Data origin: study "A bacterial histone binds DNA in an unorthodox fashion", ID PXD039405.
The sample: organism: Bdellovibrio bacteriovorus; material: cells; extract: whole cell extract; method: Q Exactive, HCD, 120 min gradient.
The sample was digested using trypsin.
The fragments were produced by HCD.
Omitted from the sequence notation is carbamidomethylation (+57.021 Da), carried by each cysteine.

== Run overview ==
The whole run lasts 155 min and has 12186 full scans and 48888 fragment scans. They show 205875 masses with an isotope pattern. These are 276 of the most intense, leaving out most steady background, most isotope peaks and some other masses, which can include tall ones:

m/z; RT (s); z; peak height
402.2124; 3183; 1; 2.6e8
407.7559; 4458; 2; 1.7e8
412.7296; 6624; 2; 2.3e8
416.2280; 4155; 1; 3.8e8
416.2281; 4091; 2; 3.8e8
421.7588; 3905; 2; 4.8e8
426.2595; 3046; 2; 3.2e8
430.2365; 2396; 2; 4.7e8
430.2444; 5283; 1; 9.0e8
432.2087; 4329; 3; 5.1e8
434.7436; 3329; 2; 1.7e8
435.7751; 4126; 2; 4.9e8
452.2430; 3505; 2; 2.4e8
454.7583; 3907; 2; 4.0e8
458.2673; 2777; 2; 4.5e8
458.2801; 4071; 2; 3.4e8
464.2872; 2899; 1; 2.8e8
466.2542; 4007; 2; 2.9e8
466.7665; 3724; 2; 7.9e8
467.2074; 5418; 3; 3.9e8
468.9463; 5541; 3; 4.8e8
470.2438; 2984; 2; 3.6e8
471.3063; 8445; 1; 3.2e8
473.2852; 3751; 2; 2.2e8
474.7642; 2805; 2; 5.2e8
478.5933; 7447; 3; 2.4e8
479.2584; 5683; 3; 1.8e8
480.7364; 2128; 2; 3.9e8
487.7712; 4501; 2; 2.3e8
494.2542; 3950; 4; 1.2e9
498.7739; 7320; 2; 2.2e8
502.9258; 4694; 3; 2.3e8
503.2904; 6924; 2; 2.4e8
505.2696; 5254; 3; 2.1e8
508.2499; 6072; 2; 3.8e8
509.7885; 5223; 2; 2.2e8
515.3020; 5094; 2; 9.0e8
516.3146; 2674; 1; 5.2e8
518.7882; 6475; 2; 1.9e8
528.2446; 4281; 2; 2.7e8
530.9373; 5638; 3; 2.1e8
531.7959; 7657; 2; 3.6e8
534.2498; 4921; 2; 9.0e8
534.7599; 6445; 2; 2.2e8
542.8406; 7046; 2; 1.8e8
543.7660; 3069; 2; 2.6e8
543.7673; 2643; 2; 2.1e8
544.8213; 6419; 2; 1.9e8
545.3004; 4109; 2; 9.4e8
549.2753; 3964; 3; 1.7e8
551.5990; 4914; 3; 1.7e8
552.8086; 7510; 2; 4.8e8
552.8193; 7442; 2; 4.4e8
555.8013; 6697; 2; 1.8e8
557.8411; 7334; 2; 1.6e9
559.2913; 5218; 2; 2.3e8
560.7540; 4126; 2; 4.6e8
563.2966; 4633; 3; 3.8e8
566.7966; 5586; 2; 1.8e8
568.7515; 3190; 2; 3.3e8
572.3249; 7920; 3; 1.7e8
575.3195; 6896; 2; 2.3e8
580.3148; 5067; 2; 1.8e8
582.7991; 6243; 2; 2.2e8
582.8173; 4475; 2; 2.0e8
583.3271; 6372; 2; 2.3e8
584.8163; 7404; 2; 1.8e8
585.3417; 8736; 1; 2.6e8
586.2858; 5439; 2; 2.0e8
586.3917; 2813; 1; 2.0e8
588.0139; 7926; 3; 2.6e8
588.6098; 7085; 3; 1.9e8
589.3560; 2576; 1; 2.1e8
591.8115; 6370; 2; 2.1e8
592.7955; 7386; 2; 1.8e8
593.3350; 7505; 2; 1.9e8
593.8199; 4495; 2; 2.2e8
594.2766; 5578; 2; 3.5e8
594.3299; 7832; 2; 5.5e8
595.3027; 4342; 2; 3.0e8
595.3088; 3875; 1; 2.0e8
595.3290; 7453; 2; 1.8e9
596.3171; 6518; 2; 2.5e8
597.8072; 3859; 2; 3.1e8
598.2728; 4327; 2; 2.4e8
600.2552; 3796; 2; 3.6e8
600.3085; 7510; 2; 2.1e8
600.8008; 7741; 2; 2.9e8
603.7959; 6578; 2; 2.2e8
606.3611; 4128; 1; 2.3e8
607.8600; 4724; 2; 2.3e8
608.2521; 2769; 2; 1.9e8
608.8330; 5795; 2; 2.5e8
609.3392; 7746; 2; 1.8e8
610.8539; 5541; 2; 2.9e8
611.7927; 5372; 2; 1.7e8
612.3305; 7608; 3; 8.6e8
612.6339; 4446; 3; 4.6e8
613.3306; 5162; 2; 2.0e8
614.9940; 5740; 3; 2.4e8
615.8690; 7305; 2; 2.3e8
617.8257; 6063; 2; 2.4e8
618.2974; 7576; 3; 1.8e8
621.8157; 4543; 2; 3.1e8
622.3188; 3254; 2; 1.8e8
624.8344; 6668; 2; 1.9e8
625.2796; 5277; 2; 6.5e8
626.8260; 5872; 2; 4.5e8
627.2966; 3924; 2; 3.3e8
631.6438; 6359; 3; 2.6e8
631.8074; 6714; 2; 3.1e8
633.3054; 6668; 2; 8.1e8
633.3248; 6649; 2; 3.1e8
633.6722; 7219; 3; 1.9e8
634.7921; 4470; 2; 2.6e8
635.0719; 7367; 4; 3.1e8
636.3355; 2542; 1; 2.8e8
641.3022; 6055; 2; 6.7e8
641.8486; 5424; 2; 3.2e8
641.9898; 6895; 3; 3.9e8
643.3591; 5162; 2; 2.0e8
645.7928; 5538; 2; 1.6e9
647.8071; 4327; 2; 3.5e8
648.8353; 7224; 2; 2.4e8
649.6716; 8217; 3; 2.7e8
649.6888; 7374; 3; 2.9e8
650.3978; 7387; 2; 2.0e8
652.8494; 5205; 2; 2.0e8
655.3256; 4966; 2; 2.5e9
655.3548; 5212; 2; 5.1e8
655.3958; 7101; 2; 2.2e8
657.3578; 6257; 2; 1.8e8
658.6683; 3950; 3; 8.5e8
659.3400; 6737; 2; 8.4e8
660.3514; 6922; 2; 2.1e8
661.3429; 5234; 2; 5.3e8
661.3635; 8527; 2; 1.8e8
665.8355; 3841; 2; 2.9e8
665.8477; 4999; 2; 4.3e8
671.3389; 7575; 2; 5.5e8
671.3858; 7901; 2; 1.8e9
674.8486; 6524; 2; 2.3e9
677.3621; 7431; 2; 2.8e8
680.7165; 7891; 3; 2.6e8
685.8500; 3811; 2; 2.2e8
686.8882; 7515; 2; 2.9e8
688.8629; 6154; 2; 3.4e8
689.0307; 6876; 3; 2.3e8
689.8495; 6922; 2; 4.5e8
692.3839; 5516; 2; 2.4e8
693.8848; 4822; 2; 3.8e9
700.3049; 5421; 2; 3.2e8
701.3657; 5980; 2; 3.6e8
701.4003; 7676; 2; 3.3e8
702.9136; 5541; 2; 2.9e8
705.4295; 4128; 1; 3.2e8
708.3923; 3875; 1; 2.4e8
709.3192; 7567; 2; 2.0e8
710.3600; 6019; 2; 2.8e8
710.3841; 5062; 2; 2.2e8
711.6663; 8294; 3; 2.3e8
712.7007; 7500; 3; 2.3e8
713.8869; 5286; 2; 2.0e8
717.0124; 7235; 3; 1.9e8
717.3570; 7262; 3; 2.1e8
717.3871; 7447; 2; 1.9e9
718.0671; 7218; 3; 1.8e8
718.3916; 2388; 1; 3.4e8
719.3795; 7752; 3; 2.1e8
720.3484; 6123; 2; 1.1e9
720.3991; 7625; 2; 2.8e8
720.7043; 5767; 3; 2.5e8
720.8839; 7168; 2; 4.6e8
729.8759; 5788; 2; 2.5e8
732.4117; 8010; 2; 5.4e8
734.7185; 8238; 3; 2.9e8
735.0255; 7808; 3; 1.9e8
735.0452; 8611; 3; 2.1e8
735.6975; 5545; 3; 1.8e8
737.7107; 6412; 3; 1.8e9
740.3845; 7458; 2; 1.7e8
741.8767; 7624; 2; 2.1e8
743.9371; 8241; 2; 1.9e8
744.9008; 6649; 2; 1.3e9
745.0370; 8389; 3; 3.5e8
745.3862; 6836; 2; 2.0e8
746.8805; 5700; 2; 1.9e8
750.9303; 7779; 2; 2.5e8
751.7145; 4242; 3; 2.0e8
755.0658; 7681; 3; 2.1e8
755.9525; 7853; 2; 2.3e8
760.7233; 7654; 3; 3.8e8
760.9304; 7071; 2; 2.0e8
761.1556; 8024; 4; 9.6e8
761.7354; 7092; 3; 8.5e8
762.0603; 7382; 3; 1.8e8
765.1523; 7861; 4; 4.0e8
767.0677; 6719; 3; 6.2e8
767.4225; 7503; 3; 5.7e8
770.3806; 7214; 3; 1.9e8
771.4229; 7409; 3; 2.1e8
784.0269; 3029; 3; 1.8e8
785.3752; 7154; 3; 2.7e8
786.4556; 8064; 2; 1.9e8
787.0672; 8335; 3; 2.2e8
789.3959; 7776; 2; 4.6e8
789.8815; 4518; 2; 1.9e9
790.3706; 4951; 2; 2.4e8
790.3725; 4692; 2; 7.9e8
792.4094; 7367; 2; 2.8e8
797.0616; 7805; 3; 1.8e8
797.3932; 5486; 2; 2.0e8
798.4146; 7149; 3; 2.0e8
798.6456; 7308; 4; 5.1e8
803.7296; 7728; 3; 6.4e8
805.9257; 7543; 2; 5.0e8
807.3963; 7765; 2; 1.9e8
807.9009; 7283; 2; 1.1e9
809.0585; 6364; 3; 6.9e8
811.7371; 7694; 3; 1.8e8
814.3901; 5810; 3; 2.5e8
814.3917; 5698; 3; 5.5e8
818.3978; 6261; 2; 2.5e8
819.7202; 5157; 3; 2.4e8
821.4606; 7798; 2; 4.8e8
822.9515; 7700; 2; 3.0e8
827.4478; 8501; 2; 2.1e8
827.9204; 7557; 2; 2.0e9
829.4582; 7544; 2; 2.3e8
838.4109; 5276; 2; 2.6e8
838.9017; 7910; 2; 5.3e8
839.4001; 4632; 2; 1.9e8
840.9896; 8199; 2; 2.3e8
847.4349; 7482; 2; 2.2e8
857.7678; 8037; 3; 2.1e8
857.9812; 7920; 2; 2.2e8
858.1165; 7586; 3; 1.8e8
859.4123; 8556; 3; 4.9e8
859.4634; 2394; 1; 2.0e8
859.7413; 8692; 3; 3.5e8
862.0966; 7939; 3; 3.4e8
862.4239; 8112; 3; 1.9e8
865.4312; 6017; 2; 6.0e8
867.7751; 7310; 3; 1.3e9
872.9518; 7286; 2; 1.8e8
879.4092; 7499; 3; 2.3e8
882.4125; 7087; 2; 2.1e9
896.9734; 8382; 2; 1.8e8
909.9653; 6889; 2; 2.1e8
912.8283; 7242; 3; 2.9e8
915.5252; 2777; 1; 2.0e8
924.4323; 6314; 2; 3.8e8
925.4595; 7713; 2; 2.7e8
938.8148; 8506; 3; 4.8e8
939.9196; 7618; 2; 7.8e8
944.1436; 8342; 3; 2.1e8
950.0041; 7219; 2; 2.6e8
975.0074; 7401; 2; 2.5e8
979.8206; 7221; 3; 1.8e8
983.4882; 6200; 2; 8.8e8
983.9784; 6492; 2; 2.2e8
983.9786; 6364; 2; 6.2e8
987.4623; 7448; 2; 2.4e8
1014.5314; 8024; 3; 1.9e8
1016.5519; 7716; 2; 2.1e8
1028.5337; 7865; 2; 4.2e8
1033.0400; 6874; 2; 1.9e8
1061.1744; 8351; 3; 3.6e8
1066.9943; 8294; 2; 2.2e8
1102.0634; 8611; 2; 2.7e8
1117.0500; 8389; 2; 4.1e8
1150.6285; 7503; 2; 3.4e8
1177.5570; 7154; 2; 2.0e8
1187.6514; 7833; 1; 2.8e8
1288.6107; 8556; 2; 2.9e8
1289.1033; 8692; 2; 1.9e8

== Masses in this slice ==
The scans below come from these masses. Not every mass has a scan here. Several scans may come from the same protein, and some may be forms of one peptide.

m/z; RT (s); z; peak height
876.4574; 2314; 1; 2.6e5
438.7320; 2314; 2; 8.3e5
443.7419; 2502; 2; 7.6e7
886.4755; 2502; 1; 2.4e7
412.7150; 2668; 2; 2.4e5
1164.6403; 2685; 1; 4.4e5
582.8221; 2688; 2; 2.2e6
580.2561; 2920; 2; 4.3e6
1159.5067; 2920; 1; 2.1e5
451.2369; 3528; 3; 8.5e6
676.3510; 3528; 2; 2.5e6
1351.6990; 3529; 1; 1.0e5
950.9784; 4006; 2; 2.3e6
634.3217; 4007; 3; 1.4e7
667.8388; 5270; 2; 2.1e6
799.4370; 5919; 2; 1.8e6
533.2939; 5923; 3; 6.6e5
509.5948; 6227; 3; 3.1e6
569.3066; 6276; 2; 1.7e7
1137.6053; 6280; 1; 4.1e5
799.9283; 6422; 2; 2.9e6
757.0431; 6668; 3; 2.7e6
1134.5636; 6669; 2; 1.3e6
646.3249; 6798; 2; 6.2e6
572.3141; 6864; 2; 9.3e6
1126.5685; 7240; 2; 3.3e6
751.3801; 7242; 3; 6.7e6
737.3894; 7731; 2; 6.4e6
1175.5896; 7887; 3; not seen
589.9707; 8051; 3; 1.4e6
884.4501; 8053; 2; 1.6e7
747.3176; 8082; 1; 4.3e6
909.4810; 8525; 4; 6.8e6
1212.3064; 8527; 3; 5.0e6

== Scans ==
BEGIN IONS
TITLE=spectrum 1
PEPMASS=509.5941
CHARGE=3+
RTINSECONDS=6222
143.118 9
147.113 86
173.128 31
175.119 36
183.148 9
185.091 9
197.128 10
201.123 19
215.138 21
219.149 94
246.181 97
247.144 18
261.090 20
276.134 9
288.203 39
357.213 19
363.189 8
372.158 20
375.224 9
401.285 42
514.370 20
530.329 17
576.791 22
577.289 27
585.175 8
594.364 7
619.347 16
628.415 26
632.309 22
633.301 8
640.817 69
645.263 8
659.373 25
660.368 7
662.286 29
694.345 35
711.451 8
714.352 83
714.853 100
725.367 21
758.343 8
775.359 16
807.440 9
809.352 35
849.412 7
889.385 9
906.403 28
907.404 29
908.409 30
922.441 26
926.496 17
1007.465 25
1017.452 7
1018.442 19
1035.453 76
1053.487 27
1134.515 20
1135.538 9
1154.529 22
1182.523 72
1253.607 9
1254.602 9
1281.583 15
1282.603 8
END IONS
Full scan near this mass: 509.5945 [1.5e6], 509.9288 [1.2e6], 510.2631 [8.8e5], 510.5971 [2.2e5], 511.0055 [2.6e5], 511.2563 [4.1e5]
Plausible peptides:
#1 VFQFRDDIMEVK	firm
Protein: S1 motif domain-containing protein (Bd0954, Q6MPA5)
Annotation: [(147.113, "y(1)"), (219.149, "a(2)"), (246.181, "y(2)"), (247.144, "b(2)"), (357.213, "y(3)-18"), (375.224, "y(3)"), (576.791, "y(9)^2"), (577.289, "y(9)^2 isotope"), (619.347, "y(5)"), (632.309, "y(10)-17^2"), (640.817, "y(10)^2"), (714.352, "y(11)^2"), (714.853, "y(11)^2 isotope"), (1281.583, "b(10)")]

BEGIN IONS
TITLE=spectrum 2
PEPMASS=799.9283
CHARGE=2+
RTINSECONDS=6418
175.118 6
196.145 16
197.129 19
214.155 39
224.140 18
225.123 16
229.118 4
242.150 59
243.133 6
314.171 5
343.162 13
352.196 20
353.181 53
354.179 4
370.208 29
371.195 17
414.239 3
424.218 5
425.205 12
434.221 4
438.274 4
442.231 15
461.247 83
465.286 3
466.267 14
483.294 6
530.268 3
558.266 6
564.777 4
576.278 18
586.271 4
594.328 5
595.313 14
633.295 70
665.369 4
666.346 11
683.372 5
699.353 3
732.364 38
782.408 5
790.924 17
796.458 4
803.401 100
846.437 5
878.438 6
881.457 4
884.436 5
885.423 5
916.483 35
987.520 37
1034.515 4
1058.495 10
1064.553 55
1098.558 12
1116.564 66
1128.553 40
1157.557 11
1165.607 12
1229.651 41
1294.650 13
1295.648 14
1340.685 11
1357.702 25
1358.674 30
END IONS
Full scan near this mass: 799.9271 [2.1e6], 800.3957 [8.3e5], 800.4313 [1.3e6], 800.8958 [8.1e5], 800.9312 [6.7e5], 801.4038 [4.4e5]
Plausible peptides:
#1 QIQIEAIAVGN(deam)GTAGR	firm
Protein: S1 motif domain-containing protein (Bd0954, Q6MPA5)
Annotation: [(175.118, "y(1)"), (214.155, "a(2)"), (224.140, "b(2)-18"), (225.123, "b(2)-17"), (242.150, "b(2)"), (243.133, "internal-IE"), (314.171, "internal-IEA"), (343.162, "internal-AVGN(deam)"), (352.196, "b(3)-18"), (353.181, "b(3)-17"), (370.208, "b(3)"), (371.195, "internal-QIE"), (442.231, "internal-QIEA"), (461.247, "y(5)"), (465.286, "b(4)-18"), (466.267, "b(4)-17"), (483.294, "b(4)"), (558.266, "y(6)-18"), (576.278, "y(6)"), (594.328, "b(5)-18"), (595.313, "b(5)-17"), (633.295, "y(7)"), (666.346, "b(6)-17"), (683.372, "b(6)"), (732.364, "y(8)"), (790.924, "parent-18^2"), (796.458, "b(7)"), (803.401, "y(9)"), (916.483, "y(10)"), (987.520, "y(11)"), (1098.558, "y(12)-18"), (1116.564, "y(12)"), (1229.651, "y(13)"), (1340.685, "y(14)-17"), (1357.702, "y(14)")]

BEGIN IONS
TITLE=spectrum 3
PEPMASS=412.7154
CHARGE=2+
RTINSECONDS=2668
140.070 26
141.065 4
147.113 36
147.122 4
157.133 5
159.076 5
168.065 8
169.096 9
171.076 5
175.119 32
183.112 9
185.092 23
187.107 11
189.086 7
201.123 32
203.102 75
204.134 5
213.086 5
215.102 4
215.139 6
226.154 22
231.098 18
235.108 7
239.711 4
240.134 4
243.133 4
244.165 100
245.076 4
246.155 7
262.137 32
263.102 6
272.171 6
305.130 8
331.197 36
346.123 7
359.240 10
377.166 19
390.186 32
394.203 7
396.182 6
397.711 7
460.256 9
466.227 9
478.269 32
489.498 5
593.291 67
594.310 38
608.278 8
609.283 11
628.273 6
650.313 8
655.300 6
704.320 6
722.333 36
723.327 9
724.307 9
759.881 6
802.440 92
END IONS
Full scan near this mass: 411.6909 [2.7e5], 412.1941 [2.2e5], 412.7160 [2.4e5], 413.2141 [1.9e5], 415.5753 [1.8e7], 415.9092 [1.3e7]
Plausible peptides: no reliable match

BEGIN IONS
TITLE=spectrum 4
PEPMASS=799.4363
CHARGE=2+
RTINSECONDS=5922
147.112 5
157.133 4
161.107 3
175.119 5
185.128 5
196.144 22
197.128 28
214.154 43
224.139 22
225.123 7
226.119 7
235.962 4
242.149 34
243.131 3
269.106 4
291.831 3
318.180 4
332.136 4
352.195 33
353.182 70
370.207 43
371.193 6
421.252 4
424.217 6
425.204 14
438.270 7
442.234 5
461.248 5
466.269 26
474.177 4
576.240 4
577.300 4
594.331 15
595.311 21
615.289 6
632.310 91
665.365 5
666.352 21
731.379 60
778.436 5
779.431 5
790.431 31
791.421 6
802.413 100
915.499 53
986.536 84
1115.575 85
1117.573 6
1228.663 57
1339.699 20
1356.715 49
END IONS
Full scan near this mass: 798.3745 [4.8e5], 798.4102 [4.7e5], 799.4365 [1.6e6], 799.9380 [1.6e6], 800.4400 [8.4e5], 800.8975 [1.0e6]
Compared with scan 2, the neutral mass is about 0.98 Da lighter. Recurring here: that scan's b(2), b(3), y(1) and y(5). Moved by the same mass: that scan's y(7) to 632.310, y(8) to 731.379, y(9) to 802.413, y(10) to 915.499, y(11) to 986.536.
Plausible peptides:
#1 QIQIEAIAVGNGTAGR	firm
Protein: S1 motif domain-containing protein (Bd0954, Q6MPA5)
Annotation: [(157.133, "internal-AI-28"), (175.119, "y(1)"), (185.128, "internal-AI"), (214.154, "a(2)"), (224.139, "b(2)-18"), (225.123, "b(2)-17"), (242.149, "b(2)"), (243.131, "internal-IE"), (352.195, "b(3)-18"), (353.182, "b(3)-17"), (370.207, "b(3)"), (371.193, "internal-QIE"), (461.248, "y(5)"), (466.269, "b(4)-17"), (594.331, "b(5)-18"), (595.311, "b(5)-17"), (615.289, "y(7)-17"), (632.310, "y(7)"), (665.365, "b(6)-18"), (666.352, "b(6)-17"), (731.379, "y(8)"), (778.436, "b(7)-18"), (779.431, "b(7)-17"), (790.431, "parent-18^2"), (802.413, "y(9)"), (915.499, "y(10)"), (986.536, "y(11)"), (1115.575, "y(12)"), (1228.663, "y(13)"), (1339.699, "y(14)-17"), (1356.715, "y(14)")]

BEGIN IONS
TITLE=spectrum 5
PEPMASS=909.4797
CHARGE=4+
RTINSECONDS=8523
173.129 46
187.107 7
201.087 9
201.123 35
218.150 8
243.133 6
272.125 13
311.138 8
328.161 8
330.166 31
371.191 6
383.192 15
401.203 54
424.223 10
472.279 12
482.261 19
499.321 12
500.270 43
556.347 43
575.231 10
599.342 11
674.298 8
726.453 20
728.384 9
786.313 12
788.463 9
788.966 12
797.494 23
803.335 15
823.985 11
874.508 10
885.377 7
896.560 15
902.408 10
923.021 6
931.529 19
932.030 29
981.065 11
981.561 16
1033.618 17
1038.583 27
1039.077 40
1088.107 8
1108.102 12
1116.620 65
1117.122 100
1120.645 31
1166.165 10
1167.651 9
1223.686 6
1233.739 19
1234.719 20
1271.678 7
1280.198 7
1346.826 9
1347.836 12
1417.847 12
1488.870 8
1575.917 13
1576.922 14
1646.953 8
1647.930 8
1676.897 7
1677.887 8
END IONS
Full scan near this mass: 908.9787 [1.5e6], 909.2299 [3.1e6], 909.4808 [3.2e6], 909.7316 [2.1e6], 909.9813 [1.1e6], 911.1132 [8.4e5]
Plausible peptides:
#1 SLEAVVESCVNNVGVDVNTASAALLSHVAGIGPALAK picked at isotope +2	good
Protein: S1 motif domain-containing protein (Bd0954, Q6MPA5)
Annotation: [(173.129, "a(2)"), (201.087, "internal-EA"), (201.123, "b(2)"), (218.150, "y(2)"), (243.133, "internal-LE"), (272.125, "internal-GVD"), (328.161, "internal-VNN"), (330.166, "b(3)"), (371.191, "internal-VGVD"), (383.192, "b(4)-18"), (401.203, "b(4)"), (472.279, "a(5)"), (482.261, "b(5)-18"), (499.321, "y(5)"), (500.270, "b(5)"), (556.347, "y(6)"), (599.342, "b(6)"), (726.453, "y(8)"), (728.384, "b(7)"), (788.463, "y(17)^2"), (788.966, "y(17)^2 isotope"), (797.494, "y(9)"), (823.985, "y(18)^2"), (874.508, "y(19)^2"), (896.560, "y(10)"), (923.021, "y(20)-17^2"), (931.529, "y(20)^2"), (932.030, "y(20)^2 isotope"), (981.065, "y(21)^2"), (981.561, "y(21)^2 isotope"), (1033.618, "y(11)"), (1038.583, "y(22)^2"), (1039.077, "y(22)^2 isotope"), (1088.107, "y(23)^2"), (1108.102, "y(24)-17^2"), (1116.620, "y(24)^2"), (1117.122, "y(24)^2 isotope"), (1120.645, "y(12)"), (1166.165, "y(25)^2"), (1233.739, "y(13)"), (1271.678, "y(27)-17^2"), (1280.198, "y(27)^2"), (1346.826, "y(14)"), (1347.836, "y(14) isotope"), (1417.847, "y(15)"), (1488.870, "y(16)"), (1575.917, "y(17)"), (1576.922, "y(17) isotope"), (1646.953, "y(18)")]

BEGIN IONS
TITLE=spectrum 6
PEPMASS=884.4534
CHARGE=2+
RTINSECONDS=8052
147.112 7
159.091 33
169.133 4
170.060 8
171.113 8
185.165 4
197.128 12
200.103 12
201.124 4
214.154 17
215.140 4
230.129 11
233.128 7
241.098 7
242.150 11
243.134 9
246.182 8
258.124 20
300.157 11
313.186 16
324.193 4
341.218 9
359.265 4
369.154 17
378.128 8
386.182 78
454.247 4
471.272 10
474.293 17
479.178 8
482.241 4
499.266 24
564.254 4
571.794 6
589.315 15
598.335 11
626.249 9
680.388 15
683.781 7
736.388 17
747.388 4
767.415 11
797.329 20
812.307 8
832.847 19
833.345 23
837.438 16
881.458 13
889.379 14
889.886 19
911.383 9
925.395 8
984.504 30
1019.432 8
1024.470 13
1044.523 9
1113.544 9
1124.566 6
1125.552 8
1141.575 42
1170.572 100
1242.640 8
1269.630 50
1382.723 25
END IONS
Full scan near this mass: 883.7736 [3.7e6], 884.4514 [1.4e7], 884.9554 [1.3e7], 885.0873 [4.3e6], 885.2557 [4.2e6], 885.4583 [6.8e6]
Plausible peptides:
#1 WAQLVGEFTFDDIVK	firm
Protein: S1 motif domain-containing protein (Bd0954, Q6MPA5)
Annotation: [(147.112, "y(1)"), (159.091, "immonium W"), (200.103, "internal-AQ"), (214.154, "internal-QL-28"), (230.129, "a(2)"), (242.150, "internal-QL"), (246.182, "y(2)"), (258.124, "b(2)"), (313.186, "internal-AQL"), (341.218, "internal-QLV"), (359.265, "y(3)"), (369.154, "b(3)-17"), (378.128, "internal-FDD"), (386.182, "b(3)"), (471.272, "a(4)"), (474.293, "y(4)"), (479.178, "internal-TFDD"), (482.241, "b(4)-17"), (499.266, "b(4)"), (589.315, "y(5)"), (598.335, "b(5)"), (736.388, "y(6)"), (747.388, "y(13)-17^2"), (837.438, "y(7)"), (984.504, "y(8)"), (1113.544, "y(9)"), (1170.572, "y(10)"), (1269.630, "y(11)"), (1382.723, "y(12)")]

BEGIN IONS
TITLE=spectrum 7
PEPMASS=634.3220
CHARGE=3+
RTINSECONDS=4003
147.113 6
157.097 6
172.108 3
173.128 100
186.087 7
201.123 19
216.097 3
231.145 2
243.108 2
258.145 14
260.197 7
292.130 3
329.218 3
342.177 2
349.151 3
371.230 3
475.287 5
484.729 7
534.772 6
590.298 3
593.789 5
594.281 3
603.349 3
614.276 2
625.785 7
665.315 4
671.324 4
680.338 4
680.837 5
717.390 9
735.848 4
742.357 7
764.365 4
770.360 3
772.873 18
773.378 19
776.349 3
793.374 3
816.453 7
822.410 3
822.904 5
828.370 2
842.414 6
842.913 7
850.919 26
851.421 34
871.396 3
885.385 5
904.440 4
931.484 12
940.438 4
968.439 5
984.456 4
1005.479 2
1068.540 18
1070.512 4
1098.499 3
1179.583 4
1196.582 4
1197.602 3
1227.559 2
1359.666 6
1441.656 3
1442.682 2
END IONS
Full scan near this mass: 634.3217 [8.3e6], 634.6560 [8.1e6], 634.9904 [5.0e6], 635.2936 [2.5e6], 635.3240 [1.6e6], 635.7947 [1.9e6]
Plausible peptides:
#1 SIGVGQYQHDVNQSQLK	firm
Protein: S1 motif domain-containing protein (Bd0954, Q6MPA5)
Annotation: [(147.113, "y(1)"), (157.097, "internal-GV"), (173.128, "a(2)"), (186.087, "internal-GQ"), (201.123, "b(2)"), (216.097, "internal-QS"), (243.108, "internal-NQ"), (258.145, "b(3)"), (260.197, "y(2)"), (292.130, "internal-QY"), (342.177, "internal-VNQ"), (349.151, "internal-GQY"), (371.230, "y(3)-17"), (475.287, "y(4)"), (534.772, "y(9)^2"), (590.298, "y(10)-17^2"), (603.349, "y(5)"), (671.324, "y(11)-18^2"), (680.338, "y(11)^2"), (680.837, "y(11)^2 isotope"), (717.390, "y(6)"), (735.848, "y(12)-17^2"), (764.365, "y(13)-17^2"), (772.873, "y(13)^2"), (773.378, "y(13)^2 isotope"), (816.453, "y(7)"), (822.410, "y(14)^2"), (822.904, "y(14)^2 isotope"), (842.414, "y(15)-17^2"), (842.913, "y(15)-17^2 isotope"), (850.919, "y(15)^2"), (851.421, "y(15)^2 isotope"), (931.484, "y(8)"), (1068.540, "y(9)"), (1179.583, "y(10)-17"), (1359.666, "y(11)")]

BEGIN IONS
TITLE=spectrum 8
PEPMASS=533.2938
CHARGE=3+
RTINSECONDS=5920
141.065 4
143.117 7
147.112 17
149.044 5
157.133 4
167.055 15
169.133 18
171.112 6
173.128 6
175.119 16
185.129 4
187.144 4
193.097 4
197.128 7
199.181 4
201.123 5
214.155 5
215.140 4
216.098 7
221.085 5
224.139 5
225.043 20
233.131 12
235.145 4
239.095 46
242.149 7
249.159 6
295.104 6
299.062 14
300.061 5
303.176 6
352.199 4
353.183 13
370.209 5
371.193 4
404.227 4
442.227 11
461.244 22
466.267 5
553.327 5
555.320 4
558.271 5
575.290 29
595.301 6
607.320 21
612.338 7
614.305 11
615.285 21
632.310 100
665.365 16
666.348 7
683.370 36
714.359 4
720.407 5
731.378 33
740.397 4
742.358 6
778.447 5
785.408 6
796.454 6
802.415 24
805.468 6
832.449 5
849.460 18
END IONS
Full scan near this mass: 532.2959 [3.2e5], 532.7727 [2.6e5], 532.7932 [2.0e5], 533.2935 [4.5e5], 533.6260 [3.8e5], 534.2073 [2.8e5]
The same neutral mass as scan 4, at another charge and at about the same time. Shared peaks include that scan's b(2), b(3), y(1), y(5), y(7), y(8) and y(9).
Plausible peptides:
#1 QIQIEAIAVGNGTAGR	firm
Protein: S1 motif domain-containing protein (Bd0954, Q6MPA5)
Annotation: [(143.117, "internal-AV-28"), (157.133, "internal-AI-28"), (171.112, "internal-AV"), (175.119, "y(1)"), (185.129, "internal-AI"), (214.155, "a(2)"), (224.139, "b(2)-18"), (242.149, "b(2)"), (303.176, "y(3)"), (352.199, "b(3)-18"), (353.183, "b(3)-17"), (370.209, "b(3)"), (371.193, "internal-QIE"), (404.227, "y(4)"), (442.227, "internal-QIEA"), (461.244, "y(5)"), (466.267, "b(4)-17"), (575.290, "y(6)"), (595.301, "b(5)-17"), (612.338, "b(5)"), (614.305, "y(7)-18"), (615.285, "y(7)-17"), (632.310, "y(7)"), (665.365, "b(6)-18"), (666.348, "b(6)-17"), (683.370, "b(6)"), (714.359, "y(8)-17"), (731.378, "y(8)"), (778.447, "b(7)-18"), (796.454, "b(7)"), (802.415, "y(9)")]

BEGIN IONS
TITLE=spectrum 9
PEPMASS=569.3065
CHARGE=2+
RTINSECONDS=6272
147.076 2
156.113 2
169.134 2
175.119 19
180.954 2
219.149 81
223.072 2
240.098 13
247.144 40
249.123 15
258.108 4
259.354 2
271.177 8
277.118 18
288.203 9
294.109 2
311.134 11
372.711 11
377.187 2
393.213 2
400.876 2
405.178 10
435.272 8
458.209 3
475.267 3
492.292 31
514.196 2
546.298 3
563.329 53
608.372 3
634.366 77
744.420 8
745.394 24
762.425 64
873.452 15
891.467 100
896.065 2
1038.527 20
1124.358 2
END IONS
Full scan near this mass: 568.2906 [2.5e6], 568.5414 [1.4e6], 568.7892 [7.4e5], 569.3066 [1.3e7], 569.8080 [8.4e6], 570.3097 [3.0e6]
Plausible peptides:
#1 VFEQAAGFLR	firm
Protein: S1 motif domain-containing protein (Bd0954, Q6MPA5)
Annotation: [(175.119, "y(1)"), (219.149, "a(2)"), (240.098, "internal-EQ-18"), (247.144, "b(2)"), (249.123, "internal-FE-28"), (258.108, "internal-EQ"), (271.177, "y(2)-17"), (277.118, "internal-FE"), (288.203, "y(2)"), (405.178, "internal-FEQ"), (435.272, "y(3)"), (475.267, "y(4)-17"), (492.292, "y(4)"), (546.298, "y(5)-17"), (563.329, "y(5)"), (634.366, "y(6)"), (745.394, "y(7)-17"), (762.425, "y(7)"), (873.452, "y(8)-18"), (891.467, "y(8)"), (1038.527, "y(9)")]

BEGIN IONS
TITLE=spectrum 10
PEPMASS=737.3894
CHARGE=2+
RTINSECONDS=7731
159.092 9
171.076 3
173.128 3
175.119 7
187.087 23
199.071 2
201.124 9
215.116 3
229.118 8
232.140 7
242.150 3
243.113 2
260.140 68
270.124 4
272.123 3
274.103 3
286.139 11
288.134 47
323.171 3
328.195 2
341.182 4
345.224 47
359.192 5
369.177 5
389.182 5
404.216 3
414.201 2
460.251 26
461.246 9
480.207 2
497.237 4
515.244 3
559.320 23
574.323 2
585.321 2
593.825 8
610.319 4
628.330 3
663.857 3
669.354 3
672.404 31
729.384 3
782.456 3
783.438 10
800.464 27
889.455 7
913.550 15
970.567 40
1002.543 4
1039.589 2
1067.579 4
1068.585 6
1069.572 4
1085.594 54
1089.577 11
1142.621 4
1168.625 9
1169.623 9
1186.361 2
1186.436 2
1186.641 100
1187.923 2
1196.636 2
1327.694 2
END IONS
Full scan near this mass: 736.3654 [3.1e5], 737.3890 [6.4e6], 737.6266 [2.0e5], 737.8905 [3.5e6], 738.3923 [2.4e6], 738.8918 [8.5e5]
Plausible peptides:
#1 DLGVSLTDVIGEGAK	good
Protein: S1 motif domain-containing protein (Bd0954, Q6MPA5)
Annotation: [(201.124, "a(2)"), (229.118, "b(2)"), (286.139, "b(3)"), (328.195, "y(7)-18^2"), (404.216, "y(4)"), (574.323, "y(6)"), (585.321, "b(6)"), (889.455, "y(9)"), (1002.543, "y(10)"), (1089.577, "y(11)"), (1327.694, "b(14)")]

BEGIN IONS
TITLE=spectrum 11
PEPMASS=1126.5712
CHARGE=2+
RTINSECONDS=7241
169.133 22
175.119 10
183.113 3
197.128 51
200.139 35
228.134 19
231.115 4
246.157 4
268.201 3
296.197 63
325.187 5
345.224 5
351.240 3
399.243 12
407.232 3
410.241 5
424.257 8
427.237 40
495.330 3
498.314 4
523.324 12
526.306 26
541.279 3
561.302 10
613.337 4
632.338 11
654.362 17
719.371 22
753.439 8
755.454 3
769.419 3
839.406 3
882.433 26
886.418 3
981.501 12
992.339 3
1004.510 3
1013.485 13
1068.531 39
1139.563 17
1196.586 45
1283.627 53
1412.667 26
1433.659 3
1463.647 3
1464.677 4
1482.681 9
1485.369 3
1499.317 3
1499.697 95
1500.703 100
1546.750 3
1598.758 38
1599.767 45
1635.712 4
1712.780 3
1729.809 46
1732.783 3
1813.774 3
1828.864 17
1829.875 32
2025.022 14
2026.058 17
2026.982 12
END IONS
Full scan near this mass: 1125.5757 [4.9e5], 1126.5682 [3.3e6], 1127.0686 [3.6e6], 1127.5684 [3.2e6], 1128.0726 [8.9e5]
Plausible peptides:
#1 NIPVVMVSESGASVYSASEVAR	good
Protein: S1 motif domain-containing protein (Bd0954, Q6MPA5)
Annotation: [(169.133, "internal-PV-28"), (175.119, "y(1)"), (197.128, "internal-PV"), (200.139, "a(2)"), (228.134, "b(2)"), (231.115, "internal-VM"), (246.157, "y(2)"), (296.197, "internal-PVV"), (325.187, "b(3)"), (345.224, "y(3)"), (407.232, "b(4)-17"), (424.257, "b(4)"), (427.237, "internal-PVVM"), (495.330, "a(5)"), (523.324, "b(5)"), (526.306, "internal-PVVMV"), (561.302, "y(5)"), (613.337, "internal-PVVMVS"), (632.338, "y(6)"), (654.362, "b(6)"), (719.371, "y(7)"), (753.439, "b(7)"), (882.433, "y(8)"), (981.501, "y(9)"), (1068.531, "y(10)"), (1139.563, "y(11)"), (1196.586, "y(12)"), (1283.627, "y(13)"), (1412.667, "y(14)"), (1482.681, "y(15)-17"), (1499.697, "y(15)"), (1500.703, "y(15) isotope"), (1598.758, "y(16)"), (1599.767, "y(16) isotope"), (1712.780, "y(17)-17"), (1729.809, "y(17)"), (1828.864, "y(18)"), (1829.875, "y(18) isotope"), (2025.022, "y(20)")]

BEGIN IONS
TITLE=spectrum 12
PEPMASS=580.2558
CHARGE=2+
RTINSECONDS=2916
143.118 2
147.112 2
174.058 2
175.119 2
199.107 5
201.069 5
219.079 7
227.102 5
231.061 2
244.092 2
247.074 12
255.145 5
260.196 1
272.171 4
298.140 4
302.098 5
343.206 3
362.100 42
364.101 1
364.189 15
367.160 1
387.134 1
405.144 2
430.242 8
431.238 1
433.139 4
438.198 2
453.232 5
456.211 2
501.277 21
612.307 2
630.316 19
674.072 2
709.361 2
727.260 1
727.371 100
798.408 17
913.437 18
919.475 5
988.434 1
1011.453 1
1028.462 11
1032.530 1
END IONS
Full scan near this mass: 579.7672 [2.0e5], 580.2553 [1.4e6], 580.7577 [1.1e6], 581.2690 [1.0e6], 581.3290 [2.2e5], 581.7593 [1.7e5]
Plausible peptides:
#1 MDDAPEASAPR	firm
Protein: S1 motif domain-containing protein (Bd0954, Q6MPA5)
Annotation: [(175.119, "y(1)"), (199.107, "internal-PE-28"), (219.079, "a(2)"), (227.102, "internal-PE"), (231.061, "internal-DD"), (247.074, "b(2)"), (255.145, "y(2)-17"), (272.171, "y(2)"), (298.140, "internal-APE"), (302.098, "internal-DDA"), (343.206, "y(3)"), (362.100, "b(3)"), (364.189, "y(7)^2"), (405.144, "a(4)"), (430.242, "y(4)"), (433.139, "b(4)"), (456.211, "internal-PEASA"), (501.277, "y(5)"), (612.307, "y(6)-18"), (630.316, "y(6)"), (709.361, "y(7)-18"), (727.371, "y(7)"), (798.408, "y(8)"), (913.437, "y(9)"), (1028.462, "y(10)")]

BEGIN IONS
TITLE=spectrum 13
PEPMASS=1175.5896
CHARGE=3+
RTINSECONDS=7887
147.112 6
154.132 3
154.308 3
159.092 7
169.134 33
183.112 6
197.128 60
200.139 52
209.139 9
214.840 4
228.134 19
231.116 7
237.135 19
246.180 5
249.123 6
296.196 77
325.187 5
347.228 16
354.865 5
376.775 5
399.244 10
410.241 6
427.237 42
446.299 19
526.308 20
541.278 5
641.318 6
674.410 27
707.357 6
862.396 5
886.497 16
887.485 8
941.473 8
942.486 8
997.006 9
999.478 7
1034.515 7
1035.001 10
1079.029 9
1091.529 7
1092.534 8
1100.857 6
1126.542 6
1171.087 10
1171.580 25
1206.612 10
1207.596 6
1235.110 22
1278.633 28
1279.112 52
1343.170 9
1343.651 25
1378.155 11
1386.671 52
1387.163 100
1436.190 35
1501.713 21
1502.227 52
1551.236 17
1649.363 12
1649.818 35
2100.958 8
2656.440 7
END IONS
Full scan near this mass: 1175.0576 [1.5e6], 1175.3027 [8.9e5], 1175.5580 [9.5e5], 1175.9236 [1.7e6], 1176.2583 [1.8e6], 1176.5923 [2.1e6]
Plausible peptides:
#1 NIPVVMVSESGASVYSASEVAREEFPDLDVTVK	firm
Protein: S1 motif domain-containing protein (Bd0954, Q6MPA5)
Annotation: [(147.112, "y(1)"), (200.139, "a(2)"), (228.134, "b(2)"), (246.180, "y(2)"), (296.196, "internal-PVV"), (325.187, "b(3)"), (347.228, "y(3)"), (427.237, "internal-PVVM"), (446.299, "y(4)"), (526.308, "internal-PVVMV"), (641.318, "internal-PDLDVT"), (674.410, "y(6)"), (886.497, "y(8)"), (1171.087, "y(21)^2"), (1171.580, "y(21)^2 isotope"), (1206.612, "y(22)^2"), (1235.110, "y(23)^2"), (1278.633, "y(24)^2"), (1343.170, "y(25)^2"), (1378.155, "y(26)-17^2"), (1386.671, "y(26)^2"), (1387.163, "y(26)^2 isotope"), (1436.190, "y(27)^2"), (1501.713, "y(28)^2"), (1502.227, "y(28)^2 isotope"), (1551.236, "y(29)^2")]

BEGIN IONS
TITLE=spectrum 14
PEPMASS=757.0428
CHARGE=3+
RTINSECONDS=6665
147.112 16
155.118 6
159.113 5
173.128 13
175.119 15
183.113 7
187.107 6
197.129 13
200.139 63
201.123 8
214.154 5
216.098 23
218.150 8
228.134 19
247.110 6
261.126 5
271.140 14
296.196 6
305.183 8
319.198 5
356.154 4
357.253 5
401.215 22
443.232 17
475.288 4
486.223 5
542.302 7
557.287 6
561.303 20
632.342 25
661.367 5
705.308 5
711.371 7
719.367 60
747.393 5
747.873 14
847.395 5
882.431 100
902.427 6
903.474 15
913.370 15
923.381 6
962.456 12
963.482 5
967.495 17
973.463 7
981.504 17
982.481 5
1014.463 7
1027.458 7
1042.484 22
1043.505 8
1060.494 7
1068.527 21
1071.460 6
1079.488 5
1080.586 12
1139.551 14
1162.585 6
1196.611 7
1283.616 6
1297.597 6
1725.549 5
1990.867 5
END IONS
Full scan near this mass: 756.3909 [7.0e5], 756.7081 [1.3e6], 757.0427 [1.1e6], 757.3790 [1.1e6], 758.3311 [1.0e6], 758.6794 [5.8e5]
Plausible peptides:
#1 NIPVVM(ox)VSESGASVYSASEVAR picked at isotope +1	firm
Protein: S1 motif domain-containing protein (Bd0954, Q6MPA5)
Annotation: [(159.113, "internal-VS-28"), (175.119, "y(1)"), (187.107, "internal-VS"), (197.129, "internal-PV"), (200.139, "a(2)"), (216.098, "internal-SGA"), (228.134, "b(2)"), (247.110, "internal-VM(ox)"), (296.196, "internal-PVV"), (443.232, "internal-PVVM(ox)"), (542.302, "internal-PVVM(ox)V"), (561.303, "y(5)"), (632.342, "y(6)"), (719.367, "y(7)"), (882.431, "y(8)"), (963.482, "y(9)-18"), (967.495, "b(9)-18"), (981.504, "y(9)"), (1068.527, "y(10)"), (1139.551, "y(11)"), (1196.611, "y(12)"), (1283.616, "y(13)")]

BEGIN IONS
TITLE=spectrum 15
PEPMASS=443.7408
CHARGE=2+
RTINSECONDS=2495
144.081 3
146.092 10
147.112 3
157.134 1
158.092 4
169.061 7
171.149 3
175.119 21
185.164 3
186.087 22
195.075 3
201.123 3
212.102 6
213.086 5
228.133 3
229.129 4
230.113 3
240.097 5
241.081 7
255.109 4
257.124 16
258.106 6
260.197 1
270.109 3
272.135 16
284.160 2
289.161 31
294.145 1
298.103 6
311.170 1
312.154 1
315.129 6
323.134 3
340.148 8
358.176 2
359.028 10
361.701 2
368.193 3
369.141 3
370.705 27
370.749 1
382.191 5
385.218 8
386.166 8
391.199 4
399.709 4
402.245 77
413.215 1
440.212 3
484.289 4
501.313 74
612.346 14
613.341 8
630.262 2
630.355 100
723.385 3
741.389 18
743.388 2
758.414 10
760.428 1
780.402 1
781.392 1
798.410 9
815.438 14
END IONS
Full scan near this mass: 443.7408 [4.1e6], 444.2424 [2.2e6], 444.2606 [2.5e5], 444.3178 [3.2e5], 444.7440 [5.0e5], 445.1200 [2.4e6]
Plausible peptides:
#1 AGQEVLNR	firm
Protein: Large ribosomal subunit protein bL34 (rpmH, A0A150WQE0)
Annotation: [(158.092, "y(1)-17"), (175.119, "y(1)"), (186.087, "internal-GQ"), (228.133, "internal-LN"), (229.129, "a(3)"), (230.113, "internal-QE-28"), (240.097, "b(3)-17"), (257.124, "b(3)"), (258.106, "internal-QE"), (272.135, "y(2)-17"), (289.161, "y(2)"), (315.129, "internal-GQE"), (369.141, "b(4)-17"), (370.705, "y(6)-18^2"), (385.218, "y(3)-17"), (386.166, "b(4)"), (399.709, "y(7)-17^2"), (402.245, "y(3)"), (484.289, "y(4)-17"), (501.313, "y(4)"), (612.346, "y(5)-18"), (630.355, "y(5)"), (741.389, "y(6)-17"), (758.414, "y(6)"), (798.410, "y(7)-17"), (815.438, "y(7)")]

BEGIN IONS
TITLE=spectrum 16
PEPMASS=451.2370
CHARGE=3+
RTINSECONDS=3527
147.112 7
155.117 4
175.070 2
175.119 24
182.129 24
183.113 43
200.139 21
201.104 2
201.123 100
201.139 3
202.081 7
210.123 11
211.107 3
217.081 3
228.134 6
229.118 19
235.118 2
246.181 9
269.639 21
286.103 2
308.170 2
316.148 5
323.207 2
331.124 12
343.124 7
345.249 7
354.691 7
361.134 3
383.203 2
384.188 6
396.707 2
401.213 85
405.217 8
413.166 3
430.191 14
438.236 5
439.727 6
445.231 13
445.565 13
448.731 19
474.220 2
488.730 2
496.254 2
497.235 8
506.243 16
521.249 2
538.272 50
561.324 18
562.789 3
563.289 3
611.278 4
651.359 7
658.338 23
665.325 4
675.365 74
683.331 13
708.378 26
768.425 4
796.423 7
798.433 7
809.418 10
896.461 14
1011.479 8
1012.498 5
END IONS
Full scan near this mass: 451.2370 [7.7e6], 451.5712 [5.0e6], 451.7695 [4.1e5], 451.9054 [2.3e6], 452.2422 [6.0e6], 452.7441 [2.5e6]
Plausible peptides:
#1 QVLDSTGIHPER	firm
Protein: S1 motif domain-containing protein (Bd0954, Q6MPA5)
Annotation: [(175.119, "y(1)"), (200.139, "a(2)"), (201.123, "internal-LD-28"), (210.123, "b(2)-18"), (211.107, "b(2)-17"), (228.134, "b(2)"), (229.118, "internal-LD"), (235.118, "internal-HP"), (269.639, "y(4)^2"), (308.170, "internal-GIH"), (316.148, "internal-LDS"), (323.207, "b(3)-18"), (354.691, "y(6)^2"), (361.134, "internal-DSTG"), (383.203, "y(3)-18"), (384.188, "y(3)-17"), (396.707, "y(7)-17^2"), (401.213, "y(3)"), (405.217, "y(7)^2"), (438.236, "b(4)-18"), (439.727, "y(8)-18^2"), (445.231, "parent-18^3"), (445.565, "parent-17^3"), (448.731, "y(8)^2"), (497.235, "y(9)-18^2"), (506.243, "y(9)^2"), (521.249, "y(4)-17"), (538.272, "y(4)"), (562.789, "y(10)^2"), (563.289, "y(10)^2 isotope"), (651.359, "y(5)"), (683.331, "b(7)-18"), (708.378, "y(6)"), (796.423, "b(8)-18"), (809.418, "y(7)"), (896.461, "y(8)"), (1011.479, "y(9)")]

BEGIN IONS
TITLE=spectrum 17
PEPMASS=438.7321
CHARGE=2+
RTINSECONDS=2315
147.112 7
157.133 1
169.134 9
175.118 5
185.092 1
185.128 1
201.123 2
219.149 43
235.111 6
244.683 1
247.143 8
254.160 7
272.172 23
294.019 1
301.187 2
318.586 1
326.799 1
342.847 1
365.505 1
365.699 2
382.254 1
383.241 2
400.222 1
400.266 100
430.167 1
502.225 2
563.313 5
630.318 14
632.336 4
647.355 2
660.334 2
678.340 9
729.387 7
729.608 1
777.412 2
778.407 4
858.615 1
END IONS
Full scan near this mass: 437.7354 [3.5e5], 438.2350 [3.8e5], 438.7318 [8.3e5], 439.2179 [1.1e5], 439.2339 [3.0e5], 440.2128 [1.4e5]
Plausible peptides:
#1 FVDDPRK	good
Protein: S1 motif domain-containing protein (Bd0954, Q6MPA5)
Annotation: [(147.112, "y(1)"), (219.149, "a(2)"), (247.143, "b(2)"), (254.160, "internal-PR"), (382.254, "y(3)-18"), (383.241, "y(3)-17"), (400.266, "y(3)"), (630.318, "y(5)"), (729.387, "y(6)")]

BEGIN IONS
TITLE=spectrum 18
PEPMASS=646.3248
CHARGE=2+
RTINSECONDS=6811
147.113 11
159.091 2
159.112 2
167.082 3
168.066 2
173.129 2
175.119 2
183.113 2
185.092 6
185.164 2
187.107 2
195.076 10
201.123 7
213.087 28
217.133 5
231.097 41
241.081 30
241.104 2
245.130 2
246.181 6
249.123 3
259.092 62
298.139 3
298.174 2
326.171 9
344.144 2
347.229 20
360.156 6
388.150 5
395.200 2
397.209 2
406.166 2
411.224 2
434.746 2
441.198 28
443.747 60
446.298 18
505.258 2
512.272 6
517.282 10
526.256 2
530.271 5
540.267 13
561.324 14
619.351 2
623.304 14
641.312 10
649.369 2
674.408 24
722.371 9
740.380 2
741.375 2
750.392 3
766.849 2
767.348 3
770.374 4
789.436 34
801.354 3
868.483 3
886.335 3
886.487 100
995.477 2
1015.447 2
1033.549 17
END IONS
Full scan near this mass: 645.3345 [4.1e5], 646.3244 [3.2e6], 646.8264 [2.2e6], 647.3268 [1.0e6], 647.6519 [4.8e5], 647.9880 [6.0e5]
Relative to scan 13, the neutral mass is about 2233.11 Da lighter. Shared peaks include scan 13's y(1), y(2), y(3), y(4), y(6) and y(8).
Plausible peptides:
#1 EEFPDLDVTVK	firm
Protein: S1 motif domain-containing protein (Bd0954, Q6MPA5)
Annotation: [(147.113, "y(1)"), (173.129, "internal-VT-28"), (183.113, "internal-VT-18"), (185.092, "internal-PD-28"), (201.123, "internal-VT"), (213.087, "internal-PD"), (217.133, "internal-FP-28"), (231.097, "a(2)"), (241.081, "b(2)-18"), (245.130, "internal-FP"), (246.181, "y(2)"), (259.092, "b(2)"), (326.171, "internal-PDL"), (344.144, "internal-DLD"), (347.229, "y(3)"), (360.156, "internal-FPD"), (388.150, "b(3)-18"), (434.746, "y(8)-18^2"), (441.198, "internal-PDLD"), (443.747, "y(8)^2"), (446.298, "y(4)"), (517.282, "y(9)^2"), (540.267, "internal-PDLDV"), (561.324, "y(5)"), (641.312, "internal-PDLDVT"), (674.408, "y(6)"), (789.436, "y(7)"), (868.483, "y(8)-18"), (886.487, "y(8)"), (1033.549, "y(9)")]

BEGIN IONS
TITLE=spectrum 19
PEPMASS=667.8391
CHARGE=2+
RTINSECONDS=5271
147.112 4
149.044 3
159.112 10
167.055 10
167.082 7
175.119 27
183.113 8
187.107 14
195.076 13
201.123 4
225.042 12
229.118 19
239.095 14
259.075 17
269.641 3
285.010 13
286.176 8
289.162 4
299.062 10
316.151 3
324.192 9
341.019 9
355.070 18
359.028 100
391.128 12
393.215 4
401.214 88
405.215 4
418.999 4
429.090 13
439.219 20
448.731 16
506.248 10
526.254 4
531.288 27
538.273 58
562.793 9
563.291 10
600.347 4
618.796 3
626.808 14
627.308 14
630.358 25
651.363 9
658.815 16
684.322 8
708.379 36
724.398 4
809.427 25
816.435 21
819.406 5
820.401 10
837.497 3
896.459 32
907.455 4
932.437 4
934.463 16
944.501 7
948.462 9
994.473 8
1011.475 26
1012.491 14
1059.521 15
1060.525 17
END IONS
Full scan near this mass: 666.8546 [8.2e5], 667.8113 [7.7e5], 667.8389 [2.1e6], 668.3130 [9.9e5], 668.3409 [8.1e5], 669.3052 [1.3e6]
Relative to scan 16, the neutral mass is about 17.03 Da lighter. Recurring here: scan 16's y(6), y(7), y(7)^2, y(8), y(8)^2, y(9), y(9)^2 and y(10)^2.
Plausible peptides:
#1 (pyro)-QVLDSTGIHPER	firm
Protein: S1 motif domain-containing protein (Bd0954, Q6MPA5)
Annotation: [(175.119, "y(1)"), (183.113, "a(2)"), (201.123, "internal-LD-28"), (229.118, "internal-LD"), (316.151, "internal-LDS"), (324.192, "b(3)"), (401.214, "y(3)"), (405.215, "y(7)^2"), (439.219, "b(4)"), (448.731, "y(8)^2"), (506.248, "y(9)^2"), (526.254, "b(5)"), (538.273, "y(4)"), (562.793, "y(10)^2"), (563.291, "y(10)^2 isotope"), (627.308, "b(6)"), (651.363, "y(5)"), (684.322, "b(7)"), (708.379, "y(6)"), (809.427, "y(7)"), (896.459, "y(8)"), (934.463, "b(9)"), (994.473, "y(9)-17"), (1011.475, "y(9)")]
Probably mixed in: QM(ox)DQWVELNR/2 at m/z 667.81, with y(2) 289.162, b(3) 391.128, y(4) 531.288, y(5) 630.358, y(6) 816.435, y(7) 944.501, y(8) 1059.521

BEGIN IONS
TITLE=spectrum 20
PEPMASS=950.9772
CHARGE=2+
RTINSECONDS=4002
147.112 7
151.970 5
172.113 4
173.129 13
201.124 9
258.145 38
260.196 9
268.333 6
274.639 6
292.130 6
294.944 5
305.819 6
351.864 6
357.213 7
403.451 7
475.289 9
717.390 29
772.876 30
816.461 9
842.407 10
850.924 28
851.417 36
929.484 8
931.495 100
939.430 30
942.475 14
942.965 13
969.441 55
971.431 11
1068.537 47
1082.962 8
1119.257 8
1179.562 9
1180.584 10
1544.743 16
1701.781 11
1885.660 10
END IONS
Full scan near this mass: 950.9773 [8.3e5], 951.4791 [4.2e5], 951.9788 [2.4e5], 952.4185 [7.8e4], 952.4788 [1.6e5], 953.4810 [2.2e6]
The same neutral mass as scan 7, at another charge and at about the same time. Recurring here: that scan's y(2), y(4), y(6), y(7), y(8), y(9), y(13)^2 and y(15)^2.
Plausible peptides:
#1 SIGVGQYQHDVNQSQLK	firm
Protein: S1 motif domain-containing protein (Bd0954, Q6MPA5)
Annotation: [(147.112, "y(1)"), (173.129, "a(2)"), (201.124, "b(2)"), (258.145, "b(3)"), (260.196, "y(2)"), (292.130, "internal-QY"), (357.213, "b(4)"), (475.289, "y(4)"), (717.390, "y(6)"), (772.876, "y(13)^2"), (816.461, "y(7)"), (842.407, "y(15)-17^2"), (850.924, "y(15)^2"), (931.495, "y(8)"), (942.475, "parent-17^2"), (1068.537, "y(9)"), (1179.562, "y(10)-17"), (1544.743, "y(13)")]

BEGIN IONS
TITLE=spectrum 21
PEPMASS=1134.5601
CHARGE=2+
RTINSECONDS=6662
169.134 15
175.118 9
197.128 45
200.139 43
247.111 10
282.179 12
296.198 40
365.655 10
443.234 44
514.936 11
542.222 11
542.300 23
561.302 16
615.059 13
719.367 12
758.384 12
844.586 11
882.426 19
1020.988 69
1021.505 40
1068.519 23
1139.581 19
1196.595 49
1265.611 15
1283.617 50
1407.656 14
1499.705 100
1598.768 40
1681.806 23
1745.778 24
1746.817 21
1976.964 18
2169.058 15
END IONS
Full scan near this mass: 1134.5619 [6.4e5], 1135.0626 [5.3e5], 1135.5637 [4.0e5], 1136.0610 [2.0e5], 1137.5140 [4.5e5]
Against scan 11, the neutral mass is about 15.98 Da heavier. Recurring here: that scan's y(7), y(8), y(10), y(11), y(12), y(13), y(15) and y(16). Moved by the same mass: that scan's y(17) to 1745.778.
Plausible peptides:
#1 NIPVVM(ox)VSESGASVYSASEVAR	firm
Protein: S1 motif domain-containing protein (Bd0954, Q6MPA5)
Annotation: [(169.134, "internal-PV-28"), (175.118, "y(1)"), (197.128, "internal-PV"), (200.139, "a(2)"), (247.111, "internal-VM(ox)"), (296.198, "internal-PVV"), (542.300, "internal-PVVM(ox)V"), (561.302, "y(5)"), (719.367, "y(7)"), (882.426, "y(8)"), (1020.988, "y(20)^2"), (1068.519, "y(10)"), (1139.581, "y(11)"), (1196.595, "y(12)"), (1265.611, "y(13)-18"), (1283.617, "y(13)"), (1499.705, "y(15)"), (1598.768, "y(16)"), (1681.806, "y(17)-64"), (1745.778, "y(17)")]

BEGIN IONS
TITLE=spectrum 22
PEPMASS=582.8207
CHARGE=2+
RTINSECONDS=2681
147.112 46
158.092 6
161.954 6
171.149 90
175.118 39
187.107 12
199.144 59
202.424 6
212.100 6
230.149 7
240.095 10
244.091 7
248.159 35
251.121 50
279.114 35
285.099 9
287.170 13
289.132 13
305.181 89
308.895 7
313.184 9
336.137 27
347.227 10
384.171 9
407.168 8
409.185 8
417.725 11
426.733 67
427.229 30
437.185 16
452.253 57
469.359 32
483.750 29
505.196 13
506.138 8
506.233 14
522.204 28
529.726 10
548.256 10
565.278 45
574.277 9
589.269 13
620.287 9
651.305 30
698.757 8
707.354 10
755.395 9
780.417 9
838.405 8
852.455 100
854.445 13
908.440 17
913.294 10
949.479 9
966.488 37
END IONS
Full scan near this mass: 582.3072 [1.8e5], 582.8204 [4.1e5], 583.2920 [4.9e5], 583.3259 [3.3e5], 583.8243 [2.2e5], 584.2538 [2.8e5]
Plausible peptides:
#1 VVNPGDHVTVK	good
Protein: S1 motif domain-containing protein (Bd0954, Q6MPA5)
Annotation: [(147.112, "y(1)"), (171.149, "a(2)"), (199.144, "b(2)"), (313.184, "b(3)"), (347.227, "y(3)"), (407.168, "internal-PGDH"), (417.725, "y(8)-18^2"), (426.733, "y(8)^2"), (483.750, "y(9)^2"), (506.233, "internal-PGDHV"), (755.395, "y(7)"), (852.455, "y(8)"), (949.479, "y(9)-17"), (966.488, "y(9)")]

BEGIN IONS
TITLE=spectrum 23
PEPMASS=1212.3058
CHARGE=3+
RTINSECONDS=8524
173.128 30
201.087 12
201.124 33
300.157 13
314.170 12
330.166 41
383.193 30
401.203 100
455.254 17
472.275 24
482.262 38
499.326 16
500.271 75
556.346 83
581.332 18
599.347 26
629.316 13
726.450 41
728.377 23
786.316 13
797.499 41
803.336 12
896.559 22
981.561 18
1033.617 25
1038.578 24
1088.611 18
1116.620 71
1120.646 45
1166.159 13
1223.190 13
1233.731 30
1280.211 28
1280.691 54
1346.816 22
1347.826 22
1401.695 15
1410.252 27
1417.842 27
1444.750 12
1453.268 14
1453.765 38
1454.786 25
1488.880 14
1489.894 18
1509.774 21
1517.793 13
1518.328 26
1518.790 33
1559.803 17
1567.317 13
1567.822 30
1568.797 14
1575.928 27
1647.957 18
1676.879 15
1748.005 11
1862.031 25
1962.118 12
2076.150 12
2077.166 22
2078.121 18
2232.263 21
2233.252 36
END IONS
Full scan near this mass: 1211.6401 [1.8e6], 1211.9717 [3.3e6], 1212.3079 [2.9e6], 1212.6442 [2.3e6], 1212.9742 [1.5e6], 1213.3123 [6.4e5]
Plausible peptides:
#1 SLEAVVESCVNNVGVDVNTASAALLSHVAGIGPALAK picked at isotope +2	good
Protein: S1 motif domain-containing protein (Bd0954, Q6MPA5)
Annotation: [(173.128, "a(2)"), (201.087, "internal-EA"), (201.124, "b(2)"), (300.157, "internal-EAV"), (314.170, "internal-LEA"), (330.166, "b(3)"), (383.193, "b(4)-18"), (401.203, "b(4)"), (472.275, "a(5)"), (482.262, "b(5)-18"), (499.326, "y(5)"), (500.271, "b(5)"), (556.346, "y(6)"), (581.332, "b(6)-18"), (599.347, "b(6)"), (726.450, "y(8)"), (728.377, "b(7)"), (797.499, "y(9)"), (896.559, "y(10)"), (1033.617, "y(11)"), (1038.578, "y(22)^2"), (1116.620, "y(24)^2"), (1120.646, "y(12)"), (1166.159, "y(25)^2"), (1223.190, "y(26)^2"), (1233.731, "y(13)"), (1280.211, "y(27)^2"), (1346.816, "y(14)"), (1347.826, "y(14) isotope"), (1401.695, "b(13)"), (1417.842, "y(15)"), (1444.750, "y(30)-17^2"), (1453.268, "y(30)^2"), (1453.765, "y(30)^2 isotope"), (1488.880, "y(16)"), (1489.894, "y(16) isotope"), (1517.793, "y(31)^2"), (1567.317, "y(32)^2"), (1567.822, "b(32)^2"), (1575.928, "y(17)"), (1748.005, "y(19)"), (1862.031, "y(20)"), (2076.150, "y(22)"), (2077.166, "y(22) isotope"), (2232.263, "y(24)"), (2233.252, "y(24) isotope")]

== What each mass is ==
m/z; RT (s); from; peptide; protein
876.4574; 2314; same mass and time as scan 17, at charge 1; FVDDPRK; S1 motif domain-containing protein (Q6MPA5)
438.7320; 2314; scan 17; FVDDPRK; S1 motif domain-containing protein (Q6MPA5)
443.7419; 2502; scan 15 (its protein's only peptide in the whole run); AGQEVLNR; rpmH (rests on one peptide)
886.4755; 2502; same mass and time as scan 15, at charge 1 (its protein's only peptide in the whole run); AGQEVLNR; rpmH (rests on one peptide)
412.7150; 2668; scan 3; not assigned; -
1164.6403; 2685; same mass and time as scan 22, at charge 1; VVNPGDHVTVK; S1 motif domain-containing protein (Q6MPA5)
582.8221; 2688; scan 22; VVNPGDHVTVK; S1 motif domain-containing protein (Q6MPA5)
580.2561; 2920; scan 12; MDDAPEASAPR; S1 motif domain-containing protein (Q6MPA5)
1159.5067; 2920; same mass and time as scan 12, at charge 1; MDDAPEASAPR; S1 motif domain-containing protein (Q6MPA5)
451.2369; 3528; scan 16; QVLDSTGIHPER; S1 motif domain-containing protein (Q6MPA5)
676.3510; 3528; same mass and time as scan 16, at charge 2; QVLDSTGIHPER; S1 motif domain-containing protein (Q6MPA5)
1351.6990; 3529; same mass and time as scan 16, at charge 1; QVLDSTGIHPER; S1 motif domain-containing protein (Q6MPA5)
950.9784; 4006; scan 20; SIGVGQYQHDVNQSQLK; S1 motif domain-containing protein (Q6MPA5)
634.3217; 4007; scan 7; SIGVGQYQHDVNQSQLK; S1 motif domain-containing protein (Q6MPA5)
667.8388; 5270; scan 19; (pyro)-QVLDSTGIHPER; S1 motif domain-containing protein (Q6MPA5)
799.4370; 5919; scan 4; QIQIEAIAVGNGTAGR; S1 motif domain-containing protein (Q6MPA5)
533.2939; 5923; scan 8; QIQIEAIAVGNGTAGR; S1 motif domain-containing protein (Q6MPA5)
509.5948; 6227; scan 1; VFQFRDDIMEVK; S1 motif domain-containing protein (Q6MPA5)
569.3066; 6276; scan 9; VFEQAAGFLR; S1 motif domain-containing protein (Q6MPA5)
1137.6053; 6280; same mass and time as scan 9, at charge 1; VFEQAAGFLR; S1 motif domain-containing protein (Q6MPA5)
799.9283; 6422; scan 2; QIQIEAIAVGN(deam)GTAGR; S1 motif domain-containing protein (Q6MPA5)
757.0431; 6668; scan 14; NIPVVM(ox)VSESGASVYSASEVAR picked at isotope +1; S1 motif domain-containing protein (Q6MPA5)
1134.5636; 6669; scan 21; NIPVVM(ox)VSESGASVYSASEVAR; S1 motif domain-containing protein (Q6MPA5)
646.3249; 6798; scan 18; EEFPDLDVTVK; S1 motif domain-containing protein (Q6MPA5)
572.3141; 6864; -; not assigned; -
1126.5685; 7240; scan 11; NIPVVMVSESGASVYSASEVAR; S1 motif domain-containing protein (Q6MPA5)
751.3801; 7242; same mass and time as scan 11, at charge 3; NIPVVMVSESGASVYSASEVAR; S1 motif domain-containing protein (Q6MPA5)
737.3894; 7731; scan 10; DLGVSLTDVIGEGAK; S1 motif domain-containing protein (Q6MPA5)
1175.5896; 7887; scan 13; NIPVVMVSESGASVYSASEVAREEFPDLDVTVK; S1 motif domain-containing protein (Q6MPA5)
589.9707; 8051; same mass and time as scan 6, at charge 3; WAQLVGEFTFDDIVK; S1 motif domain-containing protein (Q6MPA5)
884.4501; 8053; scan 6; WAQLVGEFTFDDIVK; S1 motif domain-containing protein (Q6MPA5)
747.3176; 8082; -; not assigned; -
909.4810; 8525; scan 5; SLEAVVESCVNNVGVDVNTASAALLSHVAGIGPALAK picked at isotope +2; S1 motif domain-containing protein (Q6MPA5)
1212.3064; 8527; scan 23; SLEAVVESCVNNVGVDVNTASAALLSHVAGIGPALAK picked at isotope +2; S1 motif domain-containing protein (Q6MPA5)

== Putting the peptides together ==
- Scans 1, 2, 4, 5, 6, 7, 8, 9, 10, 11, 12, 13, 14, 16, 17, 18, 19, 20, 21, 22 and 23: 14 peptides of S1 motif domain-containing protein (Bd0954, Q6MPA5). These scans cover residues 378-393, 409-441, 464-480, 482-518, 545-554, 560-571, 581-595, 604-618, 633-644, 685-702 and 719-729 of its 780 residues.